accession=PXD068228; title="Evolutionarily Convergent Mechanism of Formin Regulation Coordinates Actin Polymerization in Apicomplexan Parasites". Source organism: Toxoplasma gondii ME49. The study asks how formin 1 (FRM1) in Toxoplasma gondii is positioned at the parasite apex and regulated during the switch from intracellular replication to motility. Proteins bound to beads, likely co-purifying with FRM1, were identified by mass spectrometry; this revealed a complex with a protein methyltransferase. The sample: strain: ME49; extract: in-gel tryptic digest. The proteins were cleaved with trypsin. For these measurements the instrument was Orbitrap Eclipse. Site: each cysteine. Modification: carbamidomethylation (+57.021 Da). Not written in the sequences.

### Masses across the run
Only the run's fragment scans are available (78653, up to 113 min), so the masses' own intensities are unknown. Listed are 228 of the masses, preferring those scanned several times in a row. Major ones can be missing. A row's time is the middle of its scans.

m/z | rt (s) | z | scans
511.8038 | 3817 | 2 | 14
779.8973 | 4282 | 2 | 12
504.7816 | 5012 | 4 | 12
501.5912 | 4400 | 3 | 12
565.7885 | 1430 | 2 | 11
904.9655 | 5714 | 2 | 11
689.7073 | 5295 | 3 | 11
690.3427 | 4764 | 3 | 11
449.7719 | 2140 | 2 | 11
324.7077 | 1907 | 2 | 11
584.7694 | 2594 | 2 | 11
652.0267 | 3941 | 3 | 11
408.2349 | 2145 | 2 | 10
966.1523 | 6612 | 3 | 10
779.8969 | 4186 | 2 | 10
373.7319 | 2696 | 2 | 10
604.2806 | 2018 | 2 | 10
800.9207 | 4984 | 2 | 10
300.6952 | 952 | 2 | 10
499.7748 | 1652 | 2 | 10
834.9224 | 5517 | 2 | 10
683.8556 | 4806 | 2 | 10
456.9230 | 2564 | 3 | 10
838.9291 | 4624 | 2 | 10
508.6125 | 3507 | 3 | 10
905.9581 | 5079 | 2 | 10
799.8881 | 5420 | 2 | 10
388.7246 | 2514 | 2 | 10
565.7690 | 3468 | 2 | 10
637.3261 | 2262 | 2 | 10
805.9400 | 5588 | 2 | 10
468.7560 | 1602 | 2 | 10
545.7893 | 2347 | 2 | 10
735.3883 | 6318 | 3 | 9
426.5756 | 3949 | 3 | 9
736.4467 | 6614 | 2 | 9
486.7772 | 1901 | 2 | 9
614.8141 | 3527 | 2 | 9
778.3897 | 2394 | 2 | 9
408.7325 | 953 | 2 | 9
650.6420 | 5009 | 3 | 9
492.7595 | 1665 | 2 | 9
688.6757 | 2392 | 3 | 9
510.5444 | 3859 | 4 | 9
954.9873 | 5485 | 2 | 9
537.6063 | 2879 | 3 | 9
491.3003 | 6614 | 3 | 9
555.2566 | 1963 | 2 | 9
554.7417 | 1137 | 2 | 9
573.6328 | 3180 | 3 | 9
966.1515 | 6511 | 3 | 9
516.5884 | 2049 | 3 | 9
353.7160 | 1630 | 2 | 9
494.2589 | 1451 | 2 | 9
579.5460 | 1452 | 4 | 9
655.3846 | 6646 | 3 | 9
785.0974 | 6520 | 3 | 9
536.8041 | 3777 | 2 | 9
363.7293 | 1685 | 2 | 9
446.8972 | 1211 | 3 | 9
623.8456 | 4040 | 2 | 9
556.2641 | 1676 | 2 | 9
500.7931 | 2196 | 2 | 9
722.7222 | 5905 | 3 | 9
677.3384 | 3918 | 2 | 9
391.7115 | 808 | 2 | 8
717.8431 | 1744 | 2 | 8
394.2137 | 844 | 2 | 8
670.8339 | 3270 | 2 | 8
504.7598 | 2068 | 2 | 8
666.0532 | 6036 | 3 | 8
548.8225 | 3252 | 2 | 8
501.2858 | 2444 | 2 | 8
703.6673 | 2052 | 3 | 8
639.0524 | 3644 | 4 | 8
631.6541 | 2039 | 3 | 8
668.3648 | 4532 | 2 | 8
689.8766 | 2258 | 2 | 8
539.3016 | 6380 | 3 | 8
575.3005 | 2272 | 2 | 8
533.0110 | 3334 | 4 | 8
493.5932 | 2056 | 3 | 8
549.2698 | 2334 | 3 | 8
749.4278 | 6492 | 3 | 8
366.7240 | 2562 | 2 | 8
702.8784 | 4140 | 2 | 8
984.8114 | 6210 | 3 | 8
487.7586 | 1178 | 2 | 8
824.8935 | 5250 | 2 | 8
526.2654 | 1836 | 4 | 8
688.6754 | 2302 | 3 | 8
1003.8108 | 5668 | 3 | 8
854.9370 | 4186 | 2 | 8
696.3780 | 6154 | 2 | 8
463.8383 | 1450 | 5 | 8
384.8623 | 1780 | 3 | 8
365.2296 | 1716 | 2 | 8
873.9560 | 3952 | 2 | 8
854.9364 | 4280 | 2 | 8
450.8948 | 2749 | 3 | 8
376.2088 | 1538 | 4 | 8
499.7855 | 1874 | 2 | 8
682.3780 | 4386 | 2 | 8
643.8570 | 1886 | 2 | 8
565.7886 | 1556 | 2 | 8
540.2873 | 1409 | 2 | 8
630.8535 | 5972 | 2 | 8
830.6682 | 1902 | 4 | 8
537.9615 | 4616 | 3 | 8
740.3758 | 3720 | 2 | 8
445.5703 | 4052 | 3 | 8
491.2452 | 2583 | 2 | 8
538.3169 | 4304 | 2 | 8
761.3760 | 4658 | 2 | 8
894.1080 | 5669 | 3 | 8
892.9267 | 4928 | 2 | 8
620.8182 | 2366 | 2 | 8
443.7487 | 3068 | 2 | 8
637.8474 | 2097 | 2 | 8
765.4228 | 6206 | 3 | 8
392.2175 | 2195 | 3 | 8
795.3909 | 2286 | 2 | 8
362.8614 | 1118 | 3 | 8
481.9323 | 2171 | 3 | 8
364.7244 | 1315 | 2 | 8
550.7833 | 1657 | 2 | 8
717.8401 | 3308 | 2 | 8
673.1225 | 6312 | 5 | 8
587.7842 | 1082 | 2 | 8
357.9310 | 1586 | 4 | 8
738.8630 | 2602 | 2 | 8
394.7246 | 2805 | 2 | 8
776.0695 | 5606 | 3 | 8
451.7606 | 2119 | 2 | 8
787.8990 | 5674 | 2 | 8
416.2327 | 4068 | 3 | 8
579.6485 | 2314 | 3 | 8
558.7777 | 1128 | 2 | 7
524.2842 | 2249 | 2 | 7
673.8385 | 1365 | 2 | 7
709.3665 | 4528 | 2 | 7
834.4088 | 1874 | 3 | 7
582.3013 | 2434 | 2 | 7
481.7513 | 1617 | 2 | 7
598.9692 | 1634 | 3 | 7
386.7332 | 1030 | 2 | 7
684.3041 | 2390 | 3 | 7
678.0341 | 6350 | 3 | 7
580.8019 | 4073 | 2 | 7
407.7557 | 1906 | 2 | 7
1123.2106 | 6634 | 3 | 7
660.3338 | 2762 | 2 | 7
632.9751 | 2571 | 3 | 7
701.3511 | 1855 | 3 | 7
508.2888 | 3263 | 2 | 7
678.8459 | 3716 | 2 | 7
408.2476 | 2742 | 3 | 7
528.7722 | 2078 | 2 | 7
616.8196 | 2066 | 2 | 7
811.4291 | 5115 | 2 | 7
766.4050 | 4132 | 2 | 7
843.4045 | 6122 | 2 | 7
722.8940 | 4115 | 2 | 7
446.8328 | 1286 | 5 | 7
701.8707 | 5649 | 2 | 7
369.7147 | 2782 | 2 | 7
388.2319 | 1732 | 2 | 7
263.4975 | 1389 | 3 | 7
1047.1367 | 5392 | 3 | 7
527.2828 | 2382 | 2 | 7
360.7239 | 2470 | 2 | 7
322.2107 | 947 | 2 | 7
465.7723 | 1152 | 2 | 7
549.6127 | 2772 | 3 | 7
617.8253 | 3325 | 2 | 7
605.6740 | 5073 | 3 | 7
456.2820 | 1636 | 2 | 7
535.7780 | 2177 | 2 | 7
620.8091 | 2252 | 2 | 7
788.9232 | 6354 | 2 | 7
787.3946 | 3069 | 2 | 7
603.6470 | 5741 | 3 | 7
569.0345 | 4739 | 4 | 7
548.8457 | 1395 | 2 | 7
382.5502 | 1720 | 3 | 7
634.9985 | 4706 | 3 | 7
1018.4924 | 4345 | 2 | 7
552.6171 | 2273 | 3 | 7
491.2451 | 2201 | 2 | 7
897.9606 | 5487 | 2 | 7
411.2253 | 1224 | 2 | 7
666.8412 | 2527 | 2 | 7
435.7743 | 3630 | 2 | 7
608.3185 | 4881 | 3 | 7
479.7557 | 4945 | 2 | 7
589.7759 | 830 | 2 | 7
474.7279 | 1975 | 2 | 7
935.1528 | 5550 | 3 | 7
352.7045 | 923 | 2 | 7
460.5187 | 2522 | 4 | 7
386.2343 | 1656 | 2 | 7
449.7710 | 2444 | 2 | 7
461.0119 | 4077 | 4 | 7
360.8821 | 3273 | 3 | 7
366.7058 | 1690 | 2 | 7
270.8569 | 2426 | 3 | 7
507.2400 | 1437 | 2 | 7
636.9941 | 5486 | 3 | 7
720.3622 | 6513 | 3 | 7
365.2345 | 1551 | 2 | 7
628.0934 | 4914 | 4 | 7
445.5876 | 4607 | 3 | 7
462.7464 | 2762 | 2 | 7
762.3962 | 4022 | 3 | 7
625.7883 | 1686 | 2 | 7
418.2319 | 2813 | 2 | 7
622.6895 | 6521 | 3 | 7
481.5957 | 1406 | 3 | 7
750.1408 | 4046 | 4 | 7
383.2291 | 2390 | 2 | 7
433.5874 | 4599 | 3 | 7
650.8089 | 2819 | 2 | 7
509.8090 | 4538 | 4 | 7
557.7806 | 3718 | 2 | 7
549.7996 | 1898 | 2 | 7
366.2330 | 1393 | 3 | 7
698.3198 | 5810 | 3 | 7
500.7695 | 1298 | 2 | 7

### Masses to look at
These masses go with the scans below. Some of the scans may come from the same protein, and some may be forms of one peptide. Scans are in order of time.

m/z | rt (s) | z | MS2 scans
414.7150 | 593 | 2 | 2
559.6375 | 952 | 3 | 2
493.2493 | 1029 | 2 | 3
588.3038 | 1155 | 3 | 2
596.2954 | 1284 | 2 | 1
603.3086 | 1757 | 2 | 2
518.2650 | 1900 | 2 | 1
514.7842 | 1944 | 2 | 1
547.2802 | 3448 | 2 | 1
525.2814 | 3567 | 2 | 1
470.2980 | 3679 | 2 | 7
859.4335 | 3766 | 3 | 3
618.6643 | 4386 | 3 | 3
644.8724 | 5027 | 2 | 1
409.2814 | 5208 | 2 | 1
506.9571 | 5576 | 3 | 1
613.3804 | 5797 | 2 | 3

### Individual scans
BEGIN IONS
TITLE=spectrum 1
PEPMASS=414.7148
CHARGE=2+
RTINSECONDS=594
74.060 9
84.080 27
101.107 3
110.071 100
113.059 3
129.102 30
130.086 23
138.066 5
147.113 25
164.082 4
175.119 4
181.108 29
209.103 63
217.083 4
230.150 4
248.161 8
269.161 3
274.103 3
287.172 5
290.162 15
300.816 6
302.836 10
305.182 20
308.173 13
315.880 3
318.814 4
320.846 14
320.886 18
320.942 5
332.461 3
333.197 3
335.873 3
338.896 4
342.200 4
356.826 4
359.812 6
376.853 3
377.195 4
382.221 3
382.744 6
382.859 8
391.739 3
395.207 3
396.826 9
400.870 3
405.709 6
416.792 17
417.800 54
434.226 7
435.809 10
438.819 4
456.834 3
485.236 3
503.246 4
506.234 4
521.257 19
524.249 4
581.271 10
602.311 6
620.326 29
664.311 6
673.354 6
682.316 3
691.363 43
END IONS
Potential peptides:
1. HAVSEGTK | confident
Fragment matches:
imm(T)	74.060
imm(K-NH3)	84.080
imm(K)	101.107
imm(H)	110.071
y1-H2O+	129.102
y1-NH3+	130.086
y1+	147.113
a2+	181.108
b2+	209.103
int. SE	217.083
y2-H2O+	230.150
y2+	248.161
int. SEG	274.103
y3-H2O+	287.172
b3-H2O+	290.162
y3+	305.182
b3+	308.173
b4-H2O+	377.195
b4+	395.207
precursor-H2O++	405.709
y4+	434.226
y5-H2O+	503.246
b5-H2O+	506.234
y5+	521.257
b5+	524.249
b6+	581.271
y6-H2O+	602.311
y6+	620.326
b7-H2O+	664.311
y7-H2O+	673.354
b7+	682.316
y7+	691.363

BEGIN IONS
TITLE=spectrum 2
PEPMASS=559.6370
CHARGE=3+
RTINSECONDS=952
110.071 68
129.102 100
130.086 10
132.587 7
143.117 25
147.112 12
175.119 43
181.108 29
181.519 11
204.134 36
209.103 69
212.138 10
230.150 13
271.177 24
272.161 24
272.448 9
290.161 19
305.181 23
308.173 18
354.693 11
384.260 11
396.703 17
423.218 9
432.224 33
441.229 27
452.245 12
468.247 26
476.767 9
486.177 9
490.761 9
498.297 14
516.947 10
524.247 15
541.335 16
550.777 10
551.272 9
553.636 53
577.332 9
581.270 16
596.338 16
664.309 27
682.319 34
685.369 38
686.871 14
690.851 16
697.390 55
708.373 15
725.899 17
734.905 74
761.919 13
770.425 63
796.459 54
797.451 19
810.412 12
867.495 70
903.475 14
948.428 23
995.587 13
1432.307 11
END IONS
Against scan 1, the neutral mass is about 848.47 Da heavier. Shared peaks include that scan's b2+, b3+, b5+, b6+, b7+ and y1+.
Potential peptides:
1. HAVSEGTKAVTKYTGK | confident
Fragment matches:
imm(H)	110.071
y1-H2O+	129.102
y1-NH3+	130.086
y1+	147.112
a2+	181.108
y2+	204.134
b2+	209.103
int. TK-H2O	212.138
int. TK	230.150
int. AVT	272.161
b3-H2O+	290.161
y3+	305.181
b3+	308.173
b8-H2O++	396.703
b9-H2O++	432.224
b9++	441.229
y4+	468.247
b10++	490.761
y9++	498.297
b5+	524.247
precursor-H2O+++	553.636
y11++	577.332
b6+	581.270
y5+	596.338
b7-H2O+	664.309
b7+	682.319
y13++	685.369
b13++	686.871
y6+	697.390
y14-H2O++	725.899
y14++	734.905
y15-NH3++	761.919
y15++	770.425
y7+	796.459
b8+	810.412
y8+	867.495
y9+	995.587

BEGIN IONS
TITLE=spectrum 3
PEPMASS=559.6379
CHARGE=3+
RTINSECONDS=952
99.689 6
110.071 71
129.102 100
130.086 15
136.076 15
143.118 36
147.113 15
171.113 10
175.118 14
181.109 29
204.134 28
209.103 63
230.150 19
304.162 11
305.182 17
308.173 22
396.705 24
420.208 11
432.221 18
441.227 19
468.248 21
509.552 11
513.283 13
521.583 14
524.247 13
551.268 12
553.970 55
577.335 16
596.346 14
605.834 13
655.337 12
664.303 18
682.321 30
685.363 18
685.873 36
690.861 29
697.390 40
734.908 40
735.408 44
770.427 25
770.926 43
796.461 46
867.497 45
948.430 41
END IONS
The same precursor as scan 2 and at about the same time. Shared peaks include that scan's y5+, y6+, y7+, y8+, y11++, y13++, y14++ and y15++.
Potential peptides:
1. HAVSEGTKAVTKYTGK | confident
Fragment matches:
imm(H)	110.071
y1-H2O+	129.102
y1-NH3+	130.086
imm(Y)	136.076
int. AV-CO	143.118
y1+	147.113
int. AV	171.113
a2+	181.109
y2+	204.134
b2+	209.103
int. TK	230.150
y3+	305.182
b3+	308.173
b8-H2O++	396.705
b9-H2O++	432.221
b9++	441.227
y4+	468.248
b5+	524.247
precursor-NH3+++	553.970
y11++	577.335
y5+	596.346
b7-H2O+	664.303
b7+	682.321
y13++	685.363
y6+	697.390
y14++	734.908
y14++ isotope	735.408
y15++	770.427
y15++ isotope	770.926
y7+	796.461
y8+	867.497

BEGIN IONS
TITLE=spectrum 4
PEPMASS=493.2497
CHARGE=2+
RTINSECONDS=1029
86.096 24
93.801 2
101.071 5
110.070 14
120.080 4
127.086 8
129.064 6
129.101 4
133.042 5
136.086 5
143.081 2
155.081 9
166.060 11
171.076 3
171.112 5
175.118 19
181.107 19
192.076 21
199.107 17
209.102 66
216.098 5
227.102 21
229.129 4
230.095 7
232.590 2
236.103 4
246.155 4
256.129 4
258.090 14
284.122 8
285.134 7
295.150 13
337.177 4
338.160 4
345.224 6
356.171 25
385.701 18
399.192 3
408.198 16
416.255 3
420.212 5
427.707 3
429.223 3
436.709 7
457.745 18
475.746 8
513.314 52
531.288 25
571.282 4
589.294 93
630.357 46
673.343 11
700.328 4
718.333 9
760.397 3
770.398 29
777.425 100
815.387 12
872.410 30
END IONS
Potential peptides:
1. GASPCPGIAR | fairly confident
Fragment matches:
imm(L/I)	86.096
a2+	101.071
b2+	129.064
imm(C(cam))	133.042
y1+	175.118
b3+	216.098
y2-NH3+	229.129
y2+	246.155
int. ASP	256.129
y6++	337.177
y7++	385.701
y4+	416.255
y8-H2O++	420.212
y8++	429.223
y5+	513.314
y6+	673.343
y7+	770.398
Probably co-isolated: AHFVGEVAR, charge 2, m/z 493.26; its peaks: b2+ 209.102, y3+ 345.224, b3+ 356.171, y5+ 531.288, y6+ 630.357, y7+ 777.425

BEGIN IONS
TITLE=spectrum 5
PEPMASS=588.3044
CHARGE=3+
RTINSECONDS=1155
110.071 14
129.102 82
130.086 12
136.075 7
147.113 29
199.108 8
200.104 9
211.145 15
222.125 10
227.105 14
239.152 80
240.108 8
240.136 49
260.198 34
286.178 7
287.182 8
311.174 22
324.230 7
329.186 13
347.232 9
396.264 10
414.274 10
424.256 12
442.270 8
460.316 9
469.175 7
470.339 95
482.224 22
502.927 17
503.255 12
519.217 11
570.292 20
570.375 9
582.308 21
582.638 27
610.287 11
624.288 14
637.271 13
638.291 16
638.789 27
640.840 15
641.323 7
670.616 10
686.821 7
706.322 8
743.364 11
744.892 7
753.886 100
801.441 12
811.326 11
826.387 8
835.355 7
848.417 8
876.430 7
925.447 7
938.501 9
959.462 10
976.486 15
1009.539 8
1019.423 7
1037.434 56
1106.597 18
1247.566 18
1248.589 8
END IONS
Potential peptides:
1. QKPESSPAHESDPLIK | confident
Fragment matches:
imm(H)	110.071
y1-H2O+	129.102
y1-NH3+	130.086
y1+	147.113
int. PE-CO	199.108
int. PL	211.145
int. PE	227.105
b2-H2O+	239.152
b2-NH3+	240.136
y2+	260.198
int. PLI	324.230
int. HESD	469.175
y4+	470.339
y14+++	502.927
b5+	570.292
precursor-H2O+++	582.308
precursor-NH3+++	582.638
b12-H2O++	638.291
b12-NH3++	638.789
y12++	640.840
b13-H2O++	686.821
b14-H2O++	743.364
y14++	753.886
y7+	801.441
y8+	938.501
y9+	1009.539
y10+	1106.597

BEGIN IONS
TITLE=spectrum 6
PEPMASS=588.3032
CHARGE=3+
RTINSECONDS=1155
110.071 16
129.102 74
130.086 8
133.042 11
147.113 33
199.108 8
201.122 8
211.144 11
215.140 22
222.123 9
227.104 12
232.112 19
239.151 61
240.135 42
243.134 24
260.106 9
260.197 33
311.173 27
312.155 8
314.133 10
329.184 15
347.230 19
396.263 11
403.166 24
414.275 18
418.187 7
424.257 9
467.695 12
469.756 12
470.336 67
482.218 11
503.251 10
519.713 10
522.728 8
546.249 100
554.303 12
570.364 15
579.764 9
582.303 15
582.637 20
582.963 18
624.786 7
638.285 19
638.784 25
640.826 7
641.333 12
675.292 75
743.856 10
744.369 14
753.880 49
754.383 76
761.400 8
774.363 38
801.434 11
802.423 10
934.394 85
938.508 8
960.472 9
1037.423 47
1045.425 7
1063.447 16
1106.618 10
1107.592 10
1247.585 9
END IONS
The same precursor as scan 5 and at about the same time. The peaks in common include that scan's y1+, y2+, y4+, y7+, y8+, y12++ and y14++.
Potential peptides:
1. QKPESSPAHESDPLIK | confident
Fragment matches:
imm(H)	110.071
y1-H2O+	129.102
y1-NH3+	130.086
y1+	147.113
int. PE-CO	199.108
int. PL	211.144
int. PE	227.104
b2-H2O+	239.151
b2-NH3+	240.135
y2+	260.197
y8++	469.756
y4+	470.336
b10++	546.249
precursor-H2O+++	582.303
precursor-NH3+++	582.637
b12-H2O++	638.285
b12-NH3++	638.784
y12++	640.826
b14-NH3++	743.856
y14++	753.880
b7+	754.383
y7+	801.434
y8+	938.508

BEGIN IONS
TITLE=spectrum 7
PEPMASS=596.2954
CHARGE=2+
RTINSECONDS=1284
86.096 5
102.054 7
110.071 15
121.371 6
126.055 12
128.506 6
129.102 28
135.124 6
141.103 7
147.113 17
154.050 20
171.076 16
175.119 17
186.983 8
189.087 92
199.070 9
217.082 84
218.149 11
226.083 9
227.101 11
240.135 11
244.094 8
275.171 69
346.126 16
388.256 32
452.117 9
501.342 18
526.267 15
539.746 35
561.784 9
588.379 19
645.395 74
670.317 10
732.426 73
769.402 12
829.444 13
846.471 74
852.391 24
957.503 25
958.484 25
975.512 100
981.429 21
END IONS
Potential peptides:
1. SEENSGSLIGAK | confident
Fragment matches:
imm(L/I)	86.096
imm(E)	102.054
y1-H2O+	129.102
y1+	147.113
a2+	189.087
b2-H2O+	199.070
b2+	217.082
y2+	218.149
int. EN-H2O	226.083
int. EN	244.094
y3+	275.171
b3+	346.126
y4+	388.256
y5+	501.342
y6+	588.379
y7+	645.395
y8+	732.426
y9-NH3+	829.444
y9+	846.471
y10-H2O+	957.503
y10-NH3+	958.484
y10+	975.512

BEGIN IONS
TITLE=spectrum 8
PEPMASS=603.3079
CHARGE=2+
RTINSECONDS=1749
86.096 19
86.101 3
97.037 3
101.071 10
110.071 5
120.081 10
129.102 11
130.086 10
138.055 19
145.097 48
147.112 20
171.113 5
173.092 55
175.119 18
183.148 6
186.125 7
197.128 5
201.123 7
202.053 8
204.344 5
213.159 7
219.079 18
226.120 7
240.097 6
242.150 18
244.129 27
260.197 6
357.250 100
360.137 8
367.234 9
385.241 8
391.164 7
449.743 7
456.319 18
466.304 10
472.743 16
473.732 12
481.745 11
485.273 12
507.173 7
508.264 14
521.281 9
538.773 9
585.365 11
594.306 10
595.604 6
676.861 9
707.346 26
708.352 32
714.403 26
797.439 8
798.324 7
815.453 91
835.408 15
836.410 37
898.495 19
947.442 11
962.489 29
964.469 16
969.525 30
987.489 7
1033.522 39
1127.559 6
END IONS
Potential peptides:
1. TAAM(ox)TEEVPLK | confident
Fragment matches:
imm(L/I)	86.096
y1-H2O+	129.102
y1-NH3+	130.086
a2+	145.097
y1+	147.112
b2+	173.092
int. VP	197.128
int. AM(ox)	219.079
b3-H2O+	226.120
b3+	244.129
y2+	260.197
y3+	357.250
b4+	391.164
y4+	456.319
y8-H2O++	472.743
y8++	481.745
int. M(ox)TEE	507.173
y9-H2O++	508.264
y5+	585.365
precursor-H2O++	594.306
y6+	714.403
y7-H2O+	797.439
y7+	815.453
y8+	962.489
y9-CH4SO+	969.525
y9+	1033.522

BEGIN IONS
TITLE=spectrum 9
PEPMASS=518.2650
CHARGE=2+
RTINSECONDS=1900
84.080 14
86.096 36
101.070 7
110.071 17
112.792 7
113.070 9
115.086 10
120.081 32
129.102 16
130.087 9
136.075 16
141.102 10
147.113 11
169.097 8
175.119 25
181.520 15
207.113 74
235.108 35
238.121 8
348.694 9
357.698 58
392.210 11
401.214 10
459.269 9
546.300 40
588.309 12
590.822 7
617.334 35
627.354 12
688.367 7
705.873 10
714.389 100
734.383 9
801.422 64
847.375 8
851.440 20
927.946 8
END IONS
Potential peptides:
1. SFSPASNIGR | confident
Fragment matches:
imm(L/I)	86.096
imm(F)	120.081
int. PA-CO	141.102
int. PA	169.097
y1+	175.119
a2+	207.113
b2+	235.108
y7-H2O++	348.694
y7++	357.698
y8-H2O++	392.210
y8++	401.214
y4+	459.269
y5+	546.300
y6+	617.334
y7+	714.389
y8+	801.422

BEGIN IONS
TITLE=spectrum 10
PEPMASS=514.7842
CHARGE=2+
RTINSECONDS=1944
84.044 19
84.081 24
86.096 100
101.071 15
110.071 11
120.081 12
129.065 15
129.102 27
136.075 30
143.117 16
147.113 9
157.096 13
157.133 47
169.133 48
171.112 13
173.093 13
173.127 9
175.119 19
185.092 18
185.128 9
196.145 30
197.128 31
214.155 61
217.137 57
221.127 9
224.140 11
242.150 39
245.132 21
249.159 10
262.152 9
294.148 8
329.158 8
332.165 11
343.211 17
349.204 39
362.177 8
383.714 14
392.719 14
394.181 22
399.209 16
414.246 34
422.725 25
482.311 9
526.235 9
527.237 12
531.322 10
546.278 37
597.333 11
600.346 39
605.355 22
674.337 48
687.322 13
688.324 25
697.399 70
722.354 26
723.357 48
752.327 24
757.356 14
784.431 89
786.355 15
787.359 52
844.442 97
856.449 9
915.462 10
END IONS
Potential peptides:
1. LMSPSVAPAR | confident
Fragment matches:
imm(L/I)	86.096
y1+	175.119
a2+	217.137
b2+	245.132
b3+	332.165
y3+	343.211
y7++	349.204
y8-H2O++	383.714
y8++	392.719
y4+	414.246
y6+	600.346
y7+	697.399
y8+	784.431

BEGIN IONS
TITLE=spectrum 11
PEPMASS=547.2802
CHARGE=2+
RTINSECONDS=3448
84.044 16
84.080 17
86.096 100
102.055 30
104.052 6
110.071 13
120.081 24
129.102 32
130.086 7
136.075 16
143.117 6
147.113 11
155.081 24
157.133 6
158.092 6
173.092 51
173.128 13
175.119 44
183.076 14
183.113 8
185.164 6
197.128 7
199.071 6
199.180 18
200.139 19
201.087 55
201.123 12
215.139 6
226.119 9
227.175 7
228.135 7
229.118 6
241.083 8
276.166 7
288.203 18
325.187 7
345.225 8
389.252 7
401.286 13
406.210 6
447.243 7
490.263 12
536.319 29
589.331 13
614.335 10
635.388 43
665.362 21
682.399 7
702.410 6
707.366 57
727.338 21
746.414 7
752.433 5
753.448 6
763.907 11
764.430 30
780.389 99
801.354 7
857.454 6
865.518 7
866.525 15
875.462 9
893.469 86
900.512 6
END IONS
Potential peptides:
1. EAEESFLLR | confident
Fragment matches:
imm(E-H2O)	84.044
imm(L/I)	86.096
a1+	102.055
imm(F)	120.081
y1-NH3+	158.092
a2+	173.092
y1+	175.119
b2-H2O+	183.076
int. LL-CO	199.180
b2+	201.087
int. LL	227.175
y2+	288.203
y3+	401.286
y7++	447.243
y5+	635.388
y6-H2O+	746.414
y6+	764.430
y7-H2O+	875.462
y7+	893.469

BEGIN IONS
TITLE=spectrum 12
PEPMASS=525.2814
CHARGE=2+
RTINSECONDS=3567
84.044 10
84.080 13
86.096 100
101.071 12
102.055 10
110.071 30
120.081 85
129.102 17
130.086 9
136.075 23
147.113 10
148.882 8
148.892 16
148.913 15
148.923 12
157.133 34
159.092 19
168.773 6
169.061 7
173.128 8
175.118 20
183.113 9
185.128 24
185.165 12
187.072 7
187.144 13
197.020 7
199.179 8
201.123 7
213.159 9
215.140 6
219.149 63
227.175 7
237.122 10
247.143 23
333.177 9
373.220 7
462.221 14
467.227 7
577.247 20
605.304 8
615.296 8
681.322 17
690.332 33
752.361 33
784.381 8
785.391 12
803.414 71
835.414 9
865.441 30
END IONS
Potential peptides:
1. FVILDEADK | confident
Fragment matches:
imm(E-H2O)	84.044
imm(K-NH3)	84.080
imm(L/I)	86.096
imm(E)	102.055
imm(F)	120.081
y1-H2O+	129.102
y1-NH3+	130.086
y1+	147.113
int. VI-CO	185.165
int. AD	187.072
int. IL-CO	199.179
int. VI	213.159
a2+	219.149
int. IL	227.175
b2+	247.143
y3+	333.177
y4+	462.221
y5+	577.247
y6+	690.332
y7+	803.414

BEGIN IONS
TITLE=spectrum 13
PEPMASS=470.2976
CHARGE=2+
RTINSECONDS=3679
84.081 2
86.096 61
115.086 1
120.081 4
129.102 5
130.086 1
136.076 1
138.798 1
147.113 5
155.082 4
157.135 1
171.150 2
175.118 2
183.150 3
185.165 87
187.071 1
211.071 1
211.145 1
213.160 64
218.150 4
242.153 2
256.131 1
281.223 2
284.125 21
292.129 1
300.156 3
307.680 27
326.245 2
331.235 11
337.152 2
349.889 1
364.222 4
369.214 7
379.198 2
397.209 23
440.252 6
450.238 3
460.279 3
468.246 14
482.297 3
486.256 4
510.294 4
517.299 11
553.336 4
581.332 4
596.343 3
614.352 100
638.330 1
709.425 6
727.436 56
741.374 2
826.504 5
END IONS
Potential peptides:
1. LVLPGELAK | confident
Fragment matches:
imm(K-NH3)	84.081
imm(L/I)	86.096
y1-H2O+	129.102
y1-NH3+	130.086
y1+	147.113
int. PG	155.082
int. LP-CO	183.150
a2+	185.165
int. GE	187.071
int. LP	211.145
b2+	213.160
y2+	218.150
int. PGE	284.125
int. GEL	300.156
y6++	307.680
b3+	326.245
y3+	331.235
y7++	364.222
int. LPGE	397.209
y4+	460.279
int. PGELA	468.246
y5+	517.299
y6-H2O+	596.343
y6+	614.352
y7-H2O+	709.425
y7+	727.436
y8+	826.504

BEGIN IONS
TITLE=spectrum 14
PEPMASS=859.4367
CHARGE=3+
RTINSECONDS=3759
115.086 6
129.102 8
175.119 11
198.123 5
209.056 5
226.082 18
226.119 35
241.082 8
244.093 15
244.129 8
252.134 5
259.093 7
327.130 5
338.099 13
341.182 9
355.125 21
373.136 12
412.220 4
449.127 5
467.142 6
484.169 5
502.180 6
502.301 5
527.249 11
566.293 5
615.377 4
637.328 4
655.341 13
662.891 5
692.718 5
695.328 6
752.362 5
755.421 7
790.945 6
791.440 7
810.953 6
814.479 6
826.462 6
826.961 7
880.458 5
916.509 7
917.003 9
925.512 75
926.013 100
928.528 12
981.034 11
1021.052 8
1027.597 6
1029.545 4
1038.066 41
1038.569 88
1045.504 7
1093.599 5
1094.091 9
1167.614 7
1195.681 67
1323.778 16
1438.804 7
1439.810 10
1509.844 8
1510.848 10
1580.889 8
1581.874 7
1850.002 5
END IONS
Potential peptides:
1. ENEEPQPTAAADKPAVNAQLLVDR | confident
Fragment matches:
y1+	175.119
int. PQ-CO	198.123
b2-H2O+	226.082
int. PQ	226.119
int. EE-H2O	241.082
b2+	244.093
int. DK	244.129
int. EE	259.093
int. DKP	341.182
b3-H2O+	355.125
b3+	373.136
int. ADKP	412.220
b4-H2O+	484.169
b4+	502.180
y4+	502.301
int. PTAAAD	527.249
int. PQPTAA	566.293
y5+	615.377
y14++	755.421
y15++	790.945
y15++ isotope	791.440
y7+	814.479
y16++	826.462
y16++ isotope	826.961
y18-H2O++	916.509
y18-NH3++	917.003
y18++	925.512
y18++ isotope	926.013
y8+	928.528
y19-NH3++	981.034
y9+	1027.597
y20-NH3++	1029.545
y20++	1038.066
y20++ isotope	1038.569
y11+	1195.681
y12+	1323.778
y13+	1438.804
y13+ isotope	1439.810
y14+	1509.844
y14+ isotope	1510.848
y15+	1580.889
y18+	1850.002

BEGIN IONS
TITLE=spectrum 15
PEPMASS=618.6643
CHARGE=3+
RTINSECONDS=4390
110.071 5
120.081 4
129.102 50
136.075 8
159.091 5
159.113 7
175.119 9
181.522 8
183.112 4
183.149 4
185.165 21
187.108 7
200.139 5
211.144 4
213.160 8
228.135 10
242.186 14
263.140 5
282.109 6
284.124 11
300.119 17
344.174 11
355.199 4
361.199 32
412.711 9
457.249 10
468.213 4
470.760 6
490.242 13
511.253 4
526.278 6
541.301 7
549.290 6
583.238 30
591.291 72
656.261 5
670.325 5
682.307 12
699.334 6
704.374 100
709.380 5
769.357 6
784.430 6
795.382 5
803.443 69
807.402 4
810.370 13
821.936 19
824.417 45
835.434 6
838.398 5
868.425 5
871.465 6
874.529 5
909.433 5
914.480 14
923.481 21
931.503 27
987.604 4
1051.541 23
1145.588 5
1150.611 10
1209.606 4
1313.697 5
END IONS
Potential peptides:
1. LKPSDPADVQVITEWR | confident
Fragment matches:
imm(W)	159.091
y1+	175.119
int. VI-CO	185.165
int. VQ-CO	200.139
int. VI	213.160
int. VQ	228.135
b2+	242.186
int. PSD-H2O	282.109
int. DPA	284.124
int. PSD	300.119
y2-NH3+	344.174
b7++	355.199
y2+	361.199
b8++	412.711
y7-H2O++	457.249
int. PSDPA	468.213
y3+	490.242
int. PADVQ	511.253
b10++	526.278
b5+	541.301
int. PSDPAD	583.238
y4+	591.291
y5+	704.374
b7+	709.380
y6+	803.443
b8-NH3+	807.402
b8+	824.417
y7-NH3+	914.480
b9+	923.481
y7+	931.503
b10+	1051.541
y9+	1145.588
b11+	1150.611
y11+	1313.697

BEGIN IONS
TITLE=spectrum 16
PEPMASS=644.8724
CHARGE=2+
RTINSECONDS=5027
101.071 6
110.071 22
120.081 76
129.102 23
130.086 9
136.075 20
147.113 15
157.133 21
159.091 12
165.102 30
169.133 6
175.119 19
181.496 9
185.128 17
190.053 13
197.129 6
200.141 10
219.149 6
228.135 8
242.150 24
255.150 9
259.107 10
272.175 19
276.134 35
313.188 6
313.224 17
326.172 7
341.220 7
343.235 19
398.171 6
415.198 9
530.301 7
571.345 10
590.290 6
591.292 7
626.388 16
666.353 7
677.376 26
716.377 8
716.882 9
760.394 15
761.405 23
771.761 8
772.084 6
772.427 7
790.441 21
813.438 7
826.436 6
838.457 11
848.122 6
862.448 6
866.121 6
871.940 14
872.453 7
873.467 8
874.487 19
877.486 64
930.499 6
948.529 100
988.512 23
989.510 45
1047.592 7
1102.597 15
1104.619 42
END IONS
Potential peptides:
1. ALGVASLFQVQR | confident
Fragment matches:
imm(Q)	101.071
imm(F)	120.081
a2+	157.133
y1+	175.119
b2+	185.128
int. GVA	228.135
b3+	242.150
a4+	313.224
b4+	341.220
y4+	530.301
y5+	677.376
y7+	877.486
y8+	948.529
y9+	1047.592
y10+	1104.619
Probably co-isolated: WLDLGLVNSDR, charge 2, m/z 644.34; its peaks: b3+ 415.198, y5+ 590.290, y7+ 760.394, y9+ 988.512

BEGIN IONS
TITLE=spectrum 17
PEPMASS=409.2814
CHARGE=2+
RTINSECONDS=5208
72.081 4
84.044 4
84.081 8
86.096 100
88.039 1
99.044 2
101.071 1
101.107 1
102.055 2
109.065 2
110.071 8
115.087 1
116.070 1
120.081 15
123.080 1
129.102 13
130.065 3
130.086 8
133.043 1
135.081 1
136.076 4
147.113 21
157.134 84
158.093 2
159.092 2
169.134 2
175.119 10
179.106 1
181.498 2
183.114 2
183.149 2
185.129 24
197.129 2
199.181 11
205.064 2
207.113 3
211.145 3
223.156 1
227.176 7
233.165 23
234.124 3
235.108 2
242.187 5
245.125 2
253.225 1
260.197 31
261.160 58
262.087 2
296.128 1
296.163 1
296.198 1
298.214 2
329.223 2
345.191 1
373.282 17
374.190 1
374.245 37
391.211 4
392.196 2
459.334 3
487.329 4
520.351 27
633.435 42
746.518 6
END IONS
Potential peptides:
1. ALLFLLK | confident
Fragment matches:
imm(K-NH3)	84.081
imm(L/I)	86.096
imm(K)	101.107
imm(F)	120.081
y1-H2O+	129.102
y1-NH3+	130.086
y1+	147.113
a2+	157.134
b2+	185.129
int. LL-CO	199.181
int. LL	227.176
int. LF-CO	233.165
y2-H2O+	242.187
y2+	260.197
int. LF	261.160
b3+	298.214
y3+	373.282
int. LLF	374.245
int. LLFL	487.329
y4+	520.351
y5+	633.435
y6+	746.518

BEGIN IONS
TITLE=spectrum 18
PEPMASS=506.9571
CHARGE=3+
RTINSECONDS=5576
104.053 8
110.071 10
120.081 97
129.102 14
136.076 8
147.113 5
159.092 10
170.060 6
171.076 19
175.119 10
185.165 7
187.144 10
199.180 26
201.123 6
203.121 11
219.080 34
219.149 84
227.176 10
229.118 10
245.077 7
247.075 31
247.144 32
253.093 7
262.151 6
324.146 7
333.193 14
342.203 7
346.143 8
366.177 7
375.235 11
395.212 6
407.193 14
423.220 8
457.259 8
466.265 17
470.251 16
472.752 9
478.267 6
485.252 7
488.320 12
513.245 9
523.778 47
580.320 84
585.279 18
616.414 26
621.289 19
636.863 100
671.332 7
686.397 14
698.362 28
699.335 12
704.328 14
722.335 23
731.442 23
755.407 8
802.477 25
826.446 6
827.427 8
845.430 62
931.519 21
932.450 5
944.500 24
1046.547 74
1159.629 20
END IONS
Compared with scan 12, the neutral mass is about 469.30 Da heavier. Recurring here: that scan's b2+. Shifted by that mass: that scan's y1+ to 616.414 (y5+ here), y3+ to 802.477 (y7+ here), y4+ to 931.519 (y8+ here), y5+ to 1046.547 (y9+ here), y6+ to 1159.629 (y10+ here).
Potential peptides:
1. FVILDEADKLLSR | confident
Fragment matches:
imm(F)	120.081
y1+	175.119
int. IL-CO	199.180
int. LS	201.123
a2+	219.149
int. IL	227.176
int. LD	229.118
int. DE	245.077
b2+	247.144
y2+	262.151
int. ILD	342.203
y3+	375.235
y8-H2O++	457.259
y8++	466.265
y4+	488.320
y9++	523.778
y10++	580.320
y5+	616.414
y11++	636.863
y12++	686.397
y6+	731.442
y7+	802.477
y8+	931.519
y9+	1046.547
y10+	1159.629

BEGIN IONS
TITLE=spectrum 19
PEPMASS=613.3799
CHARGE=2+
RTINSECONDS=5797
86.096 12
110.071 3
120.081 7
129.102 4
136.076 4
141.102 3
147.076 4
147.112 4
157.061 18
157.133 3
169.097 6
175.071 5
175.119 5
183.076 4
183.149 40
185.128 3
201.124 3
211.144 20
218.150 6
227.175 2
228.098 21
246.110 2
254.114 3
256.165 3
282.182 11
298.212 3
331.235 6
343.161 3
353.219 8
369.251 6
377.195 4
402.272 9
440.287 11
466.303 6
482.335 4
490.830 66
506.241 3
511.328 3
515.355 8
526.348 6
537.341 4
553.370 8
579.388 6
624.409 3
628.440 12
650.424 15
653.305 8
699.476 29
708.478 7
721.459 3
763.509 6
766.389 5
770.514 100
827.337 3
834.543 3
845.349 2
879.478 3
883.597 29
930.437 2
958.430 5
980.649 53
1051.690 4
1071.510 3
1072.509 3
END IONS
Potential peptides:
1. SSAPIAALLAIAK | confident
Fragment matches:
imm(L/I)	86.096
y1-H2O+	129.102
int. AP-CO	141.102
a2+	147.076
y1+	147.112
b2-H2O+	157.061
int. IA-CO	157.133
int. AP	169.097
b2+	175.071
int. PI-CO	183.149
int. IA	185.128
y2-NH3+	201.124
int. PI	211.144
y2+	218.150
int. LL	227.175
b3-H2O+	228.098
b3+	246.110
int. IAA	256.165
int. API	282.182
int. ALL	298.212
y3+	331.235
b4+	343.161
int. APIA	353.219
int. IAAL	369.251
y4+	402.272
int. PIAAL	466.303
y10++	490.830
y5+	515.355
y11++	526.348
int. PIAALL	579.388
y6+	628.440
y7+	699.476
y8+	770.514
y9+	883.597
y10+	980.649
y11+	1051.690

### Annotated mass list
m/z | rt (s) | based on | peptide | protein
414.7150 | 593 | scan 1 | HAVSEGTK | Histone H2B (A0A125YHE2)
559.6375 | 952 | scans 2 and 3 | HAVSEGTKAVTKYTGK | Histone H2B (A0A125YHE2)
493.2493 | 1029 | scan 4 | GASPCPGIAR | Zinc finger (CCCH type) motif-containing protein (S8ERX0)
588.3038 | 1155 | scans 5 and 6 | QKPESSPAHESDPLIK | Transmembrane protein (A0A125YRE1)
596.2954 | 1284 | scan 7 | SEENSGSLIGAK | Transmembrane protein (A0A125YRE1)
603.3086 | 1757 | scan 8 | TAAM(ox)TEEVPLK | Zinc finger (CCCH type) motif-containing protein (S8ERX0)
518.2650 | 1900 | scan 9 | SFSPASNIGR | RNA helicase (S8F288)
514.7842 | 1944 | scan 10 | LMSPSVAPAR | Zinc finger (CCCH type) motif-containing protein (S8ERX0)
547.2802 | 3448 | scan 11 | EAEESFLLR | RNA helicase (S8F288)
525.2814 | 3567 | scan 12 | FVILDEADK | RNA helicase (S8F288)
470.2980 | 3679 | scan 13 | LVLPGELAK | Histone H2B (A0A125YHE2)
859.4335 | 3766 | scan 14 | ENEEPQPTAAADKPAVNAQLLVDR | Transmembrane protein (A0A125YRE1)
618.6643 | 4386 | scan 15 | LKPSDPADVQVITEWR | Transmembrane protein (A0A125YRE1)
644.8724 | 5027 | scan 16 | ALGVASLFQVQR | RNA helicase (S8F288)
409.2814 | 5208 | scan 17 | ALLFLLK | RNA helicase (S8F288)
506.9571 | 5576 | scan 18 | FVILDEADKLLSR | RNA helicase (S8F288)
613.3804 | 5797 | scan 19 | SSAPIAALLAIAK | Zinc finger (CCCH type) motif-containing protein (S8ERX0)

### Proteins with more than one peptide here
- Scans 1, 2, 3 and 13: 3 peptides of Histone H2B (TGME49_305160, A0A125YHE2). These scans cover residues 92-116 of its 116 residues.
- Scans 4, 8, 10 and 19: 4 peptides of Zinc finger (CCCH type) motif-containing protein (TGME49_248270, S8ERX0). These scans cover residues 16-25, 79-102 and 163-172 of its 816 residues.
- Scans 5, 6, 7, 14 and 15: 4 peptides of Transmembrane protein (TGME49_293440, A0A125YRE1). These scans cover residues 27-42, 153-176, 341-352 and 434-449 of its 538 residues.
- Scans 9, 11, 12, 16, 17 and 18: 6 peptides of RNA helicase (TGME49_264160, S8F288). These scans cover residues 288-299, 399-407, 437-449, 604-610 and 945-954 of its 1082 residues.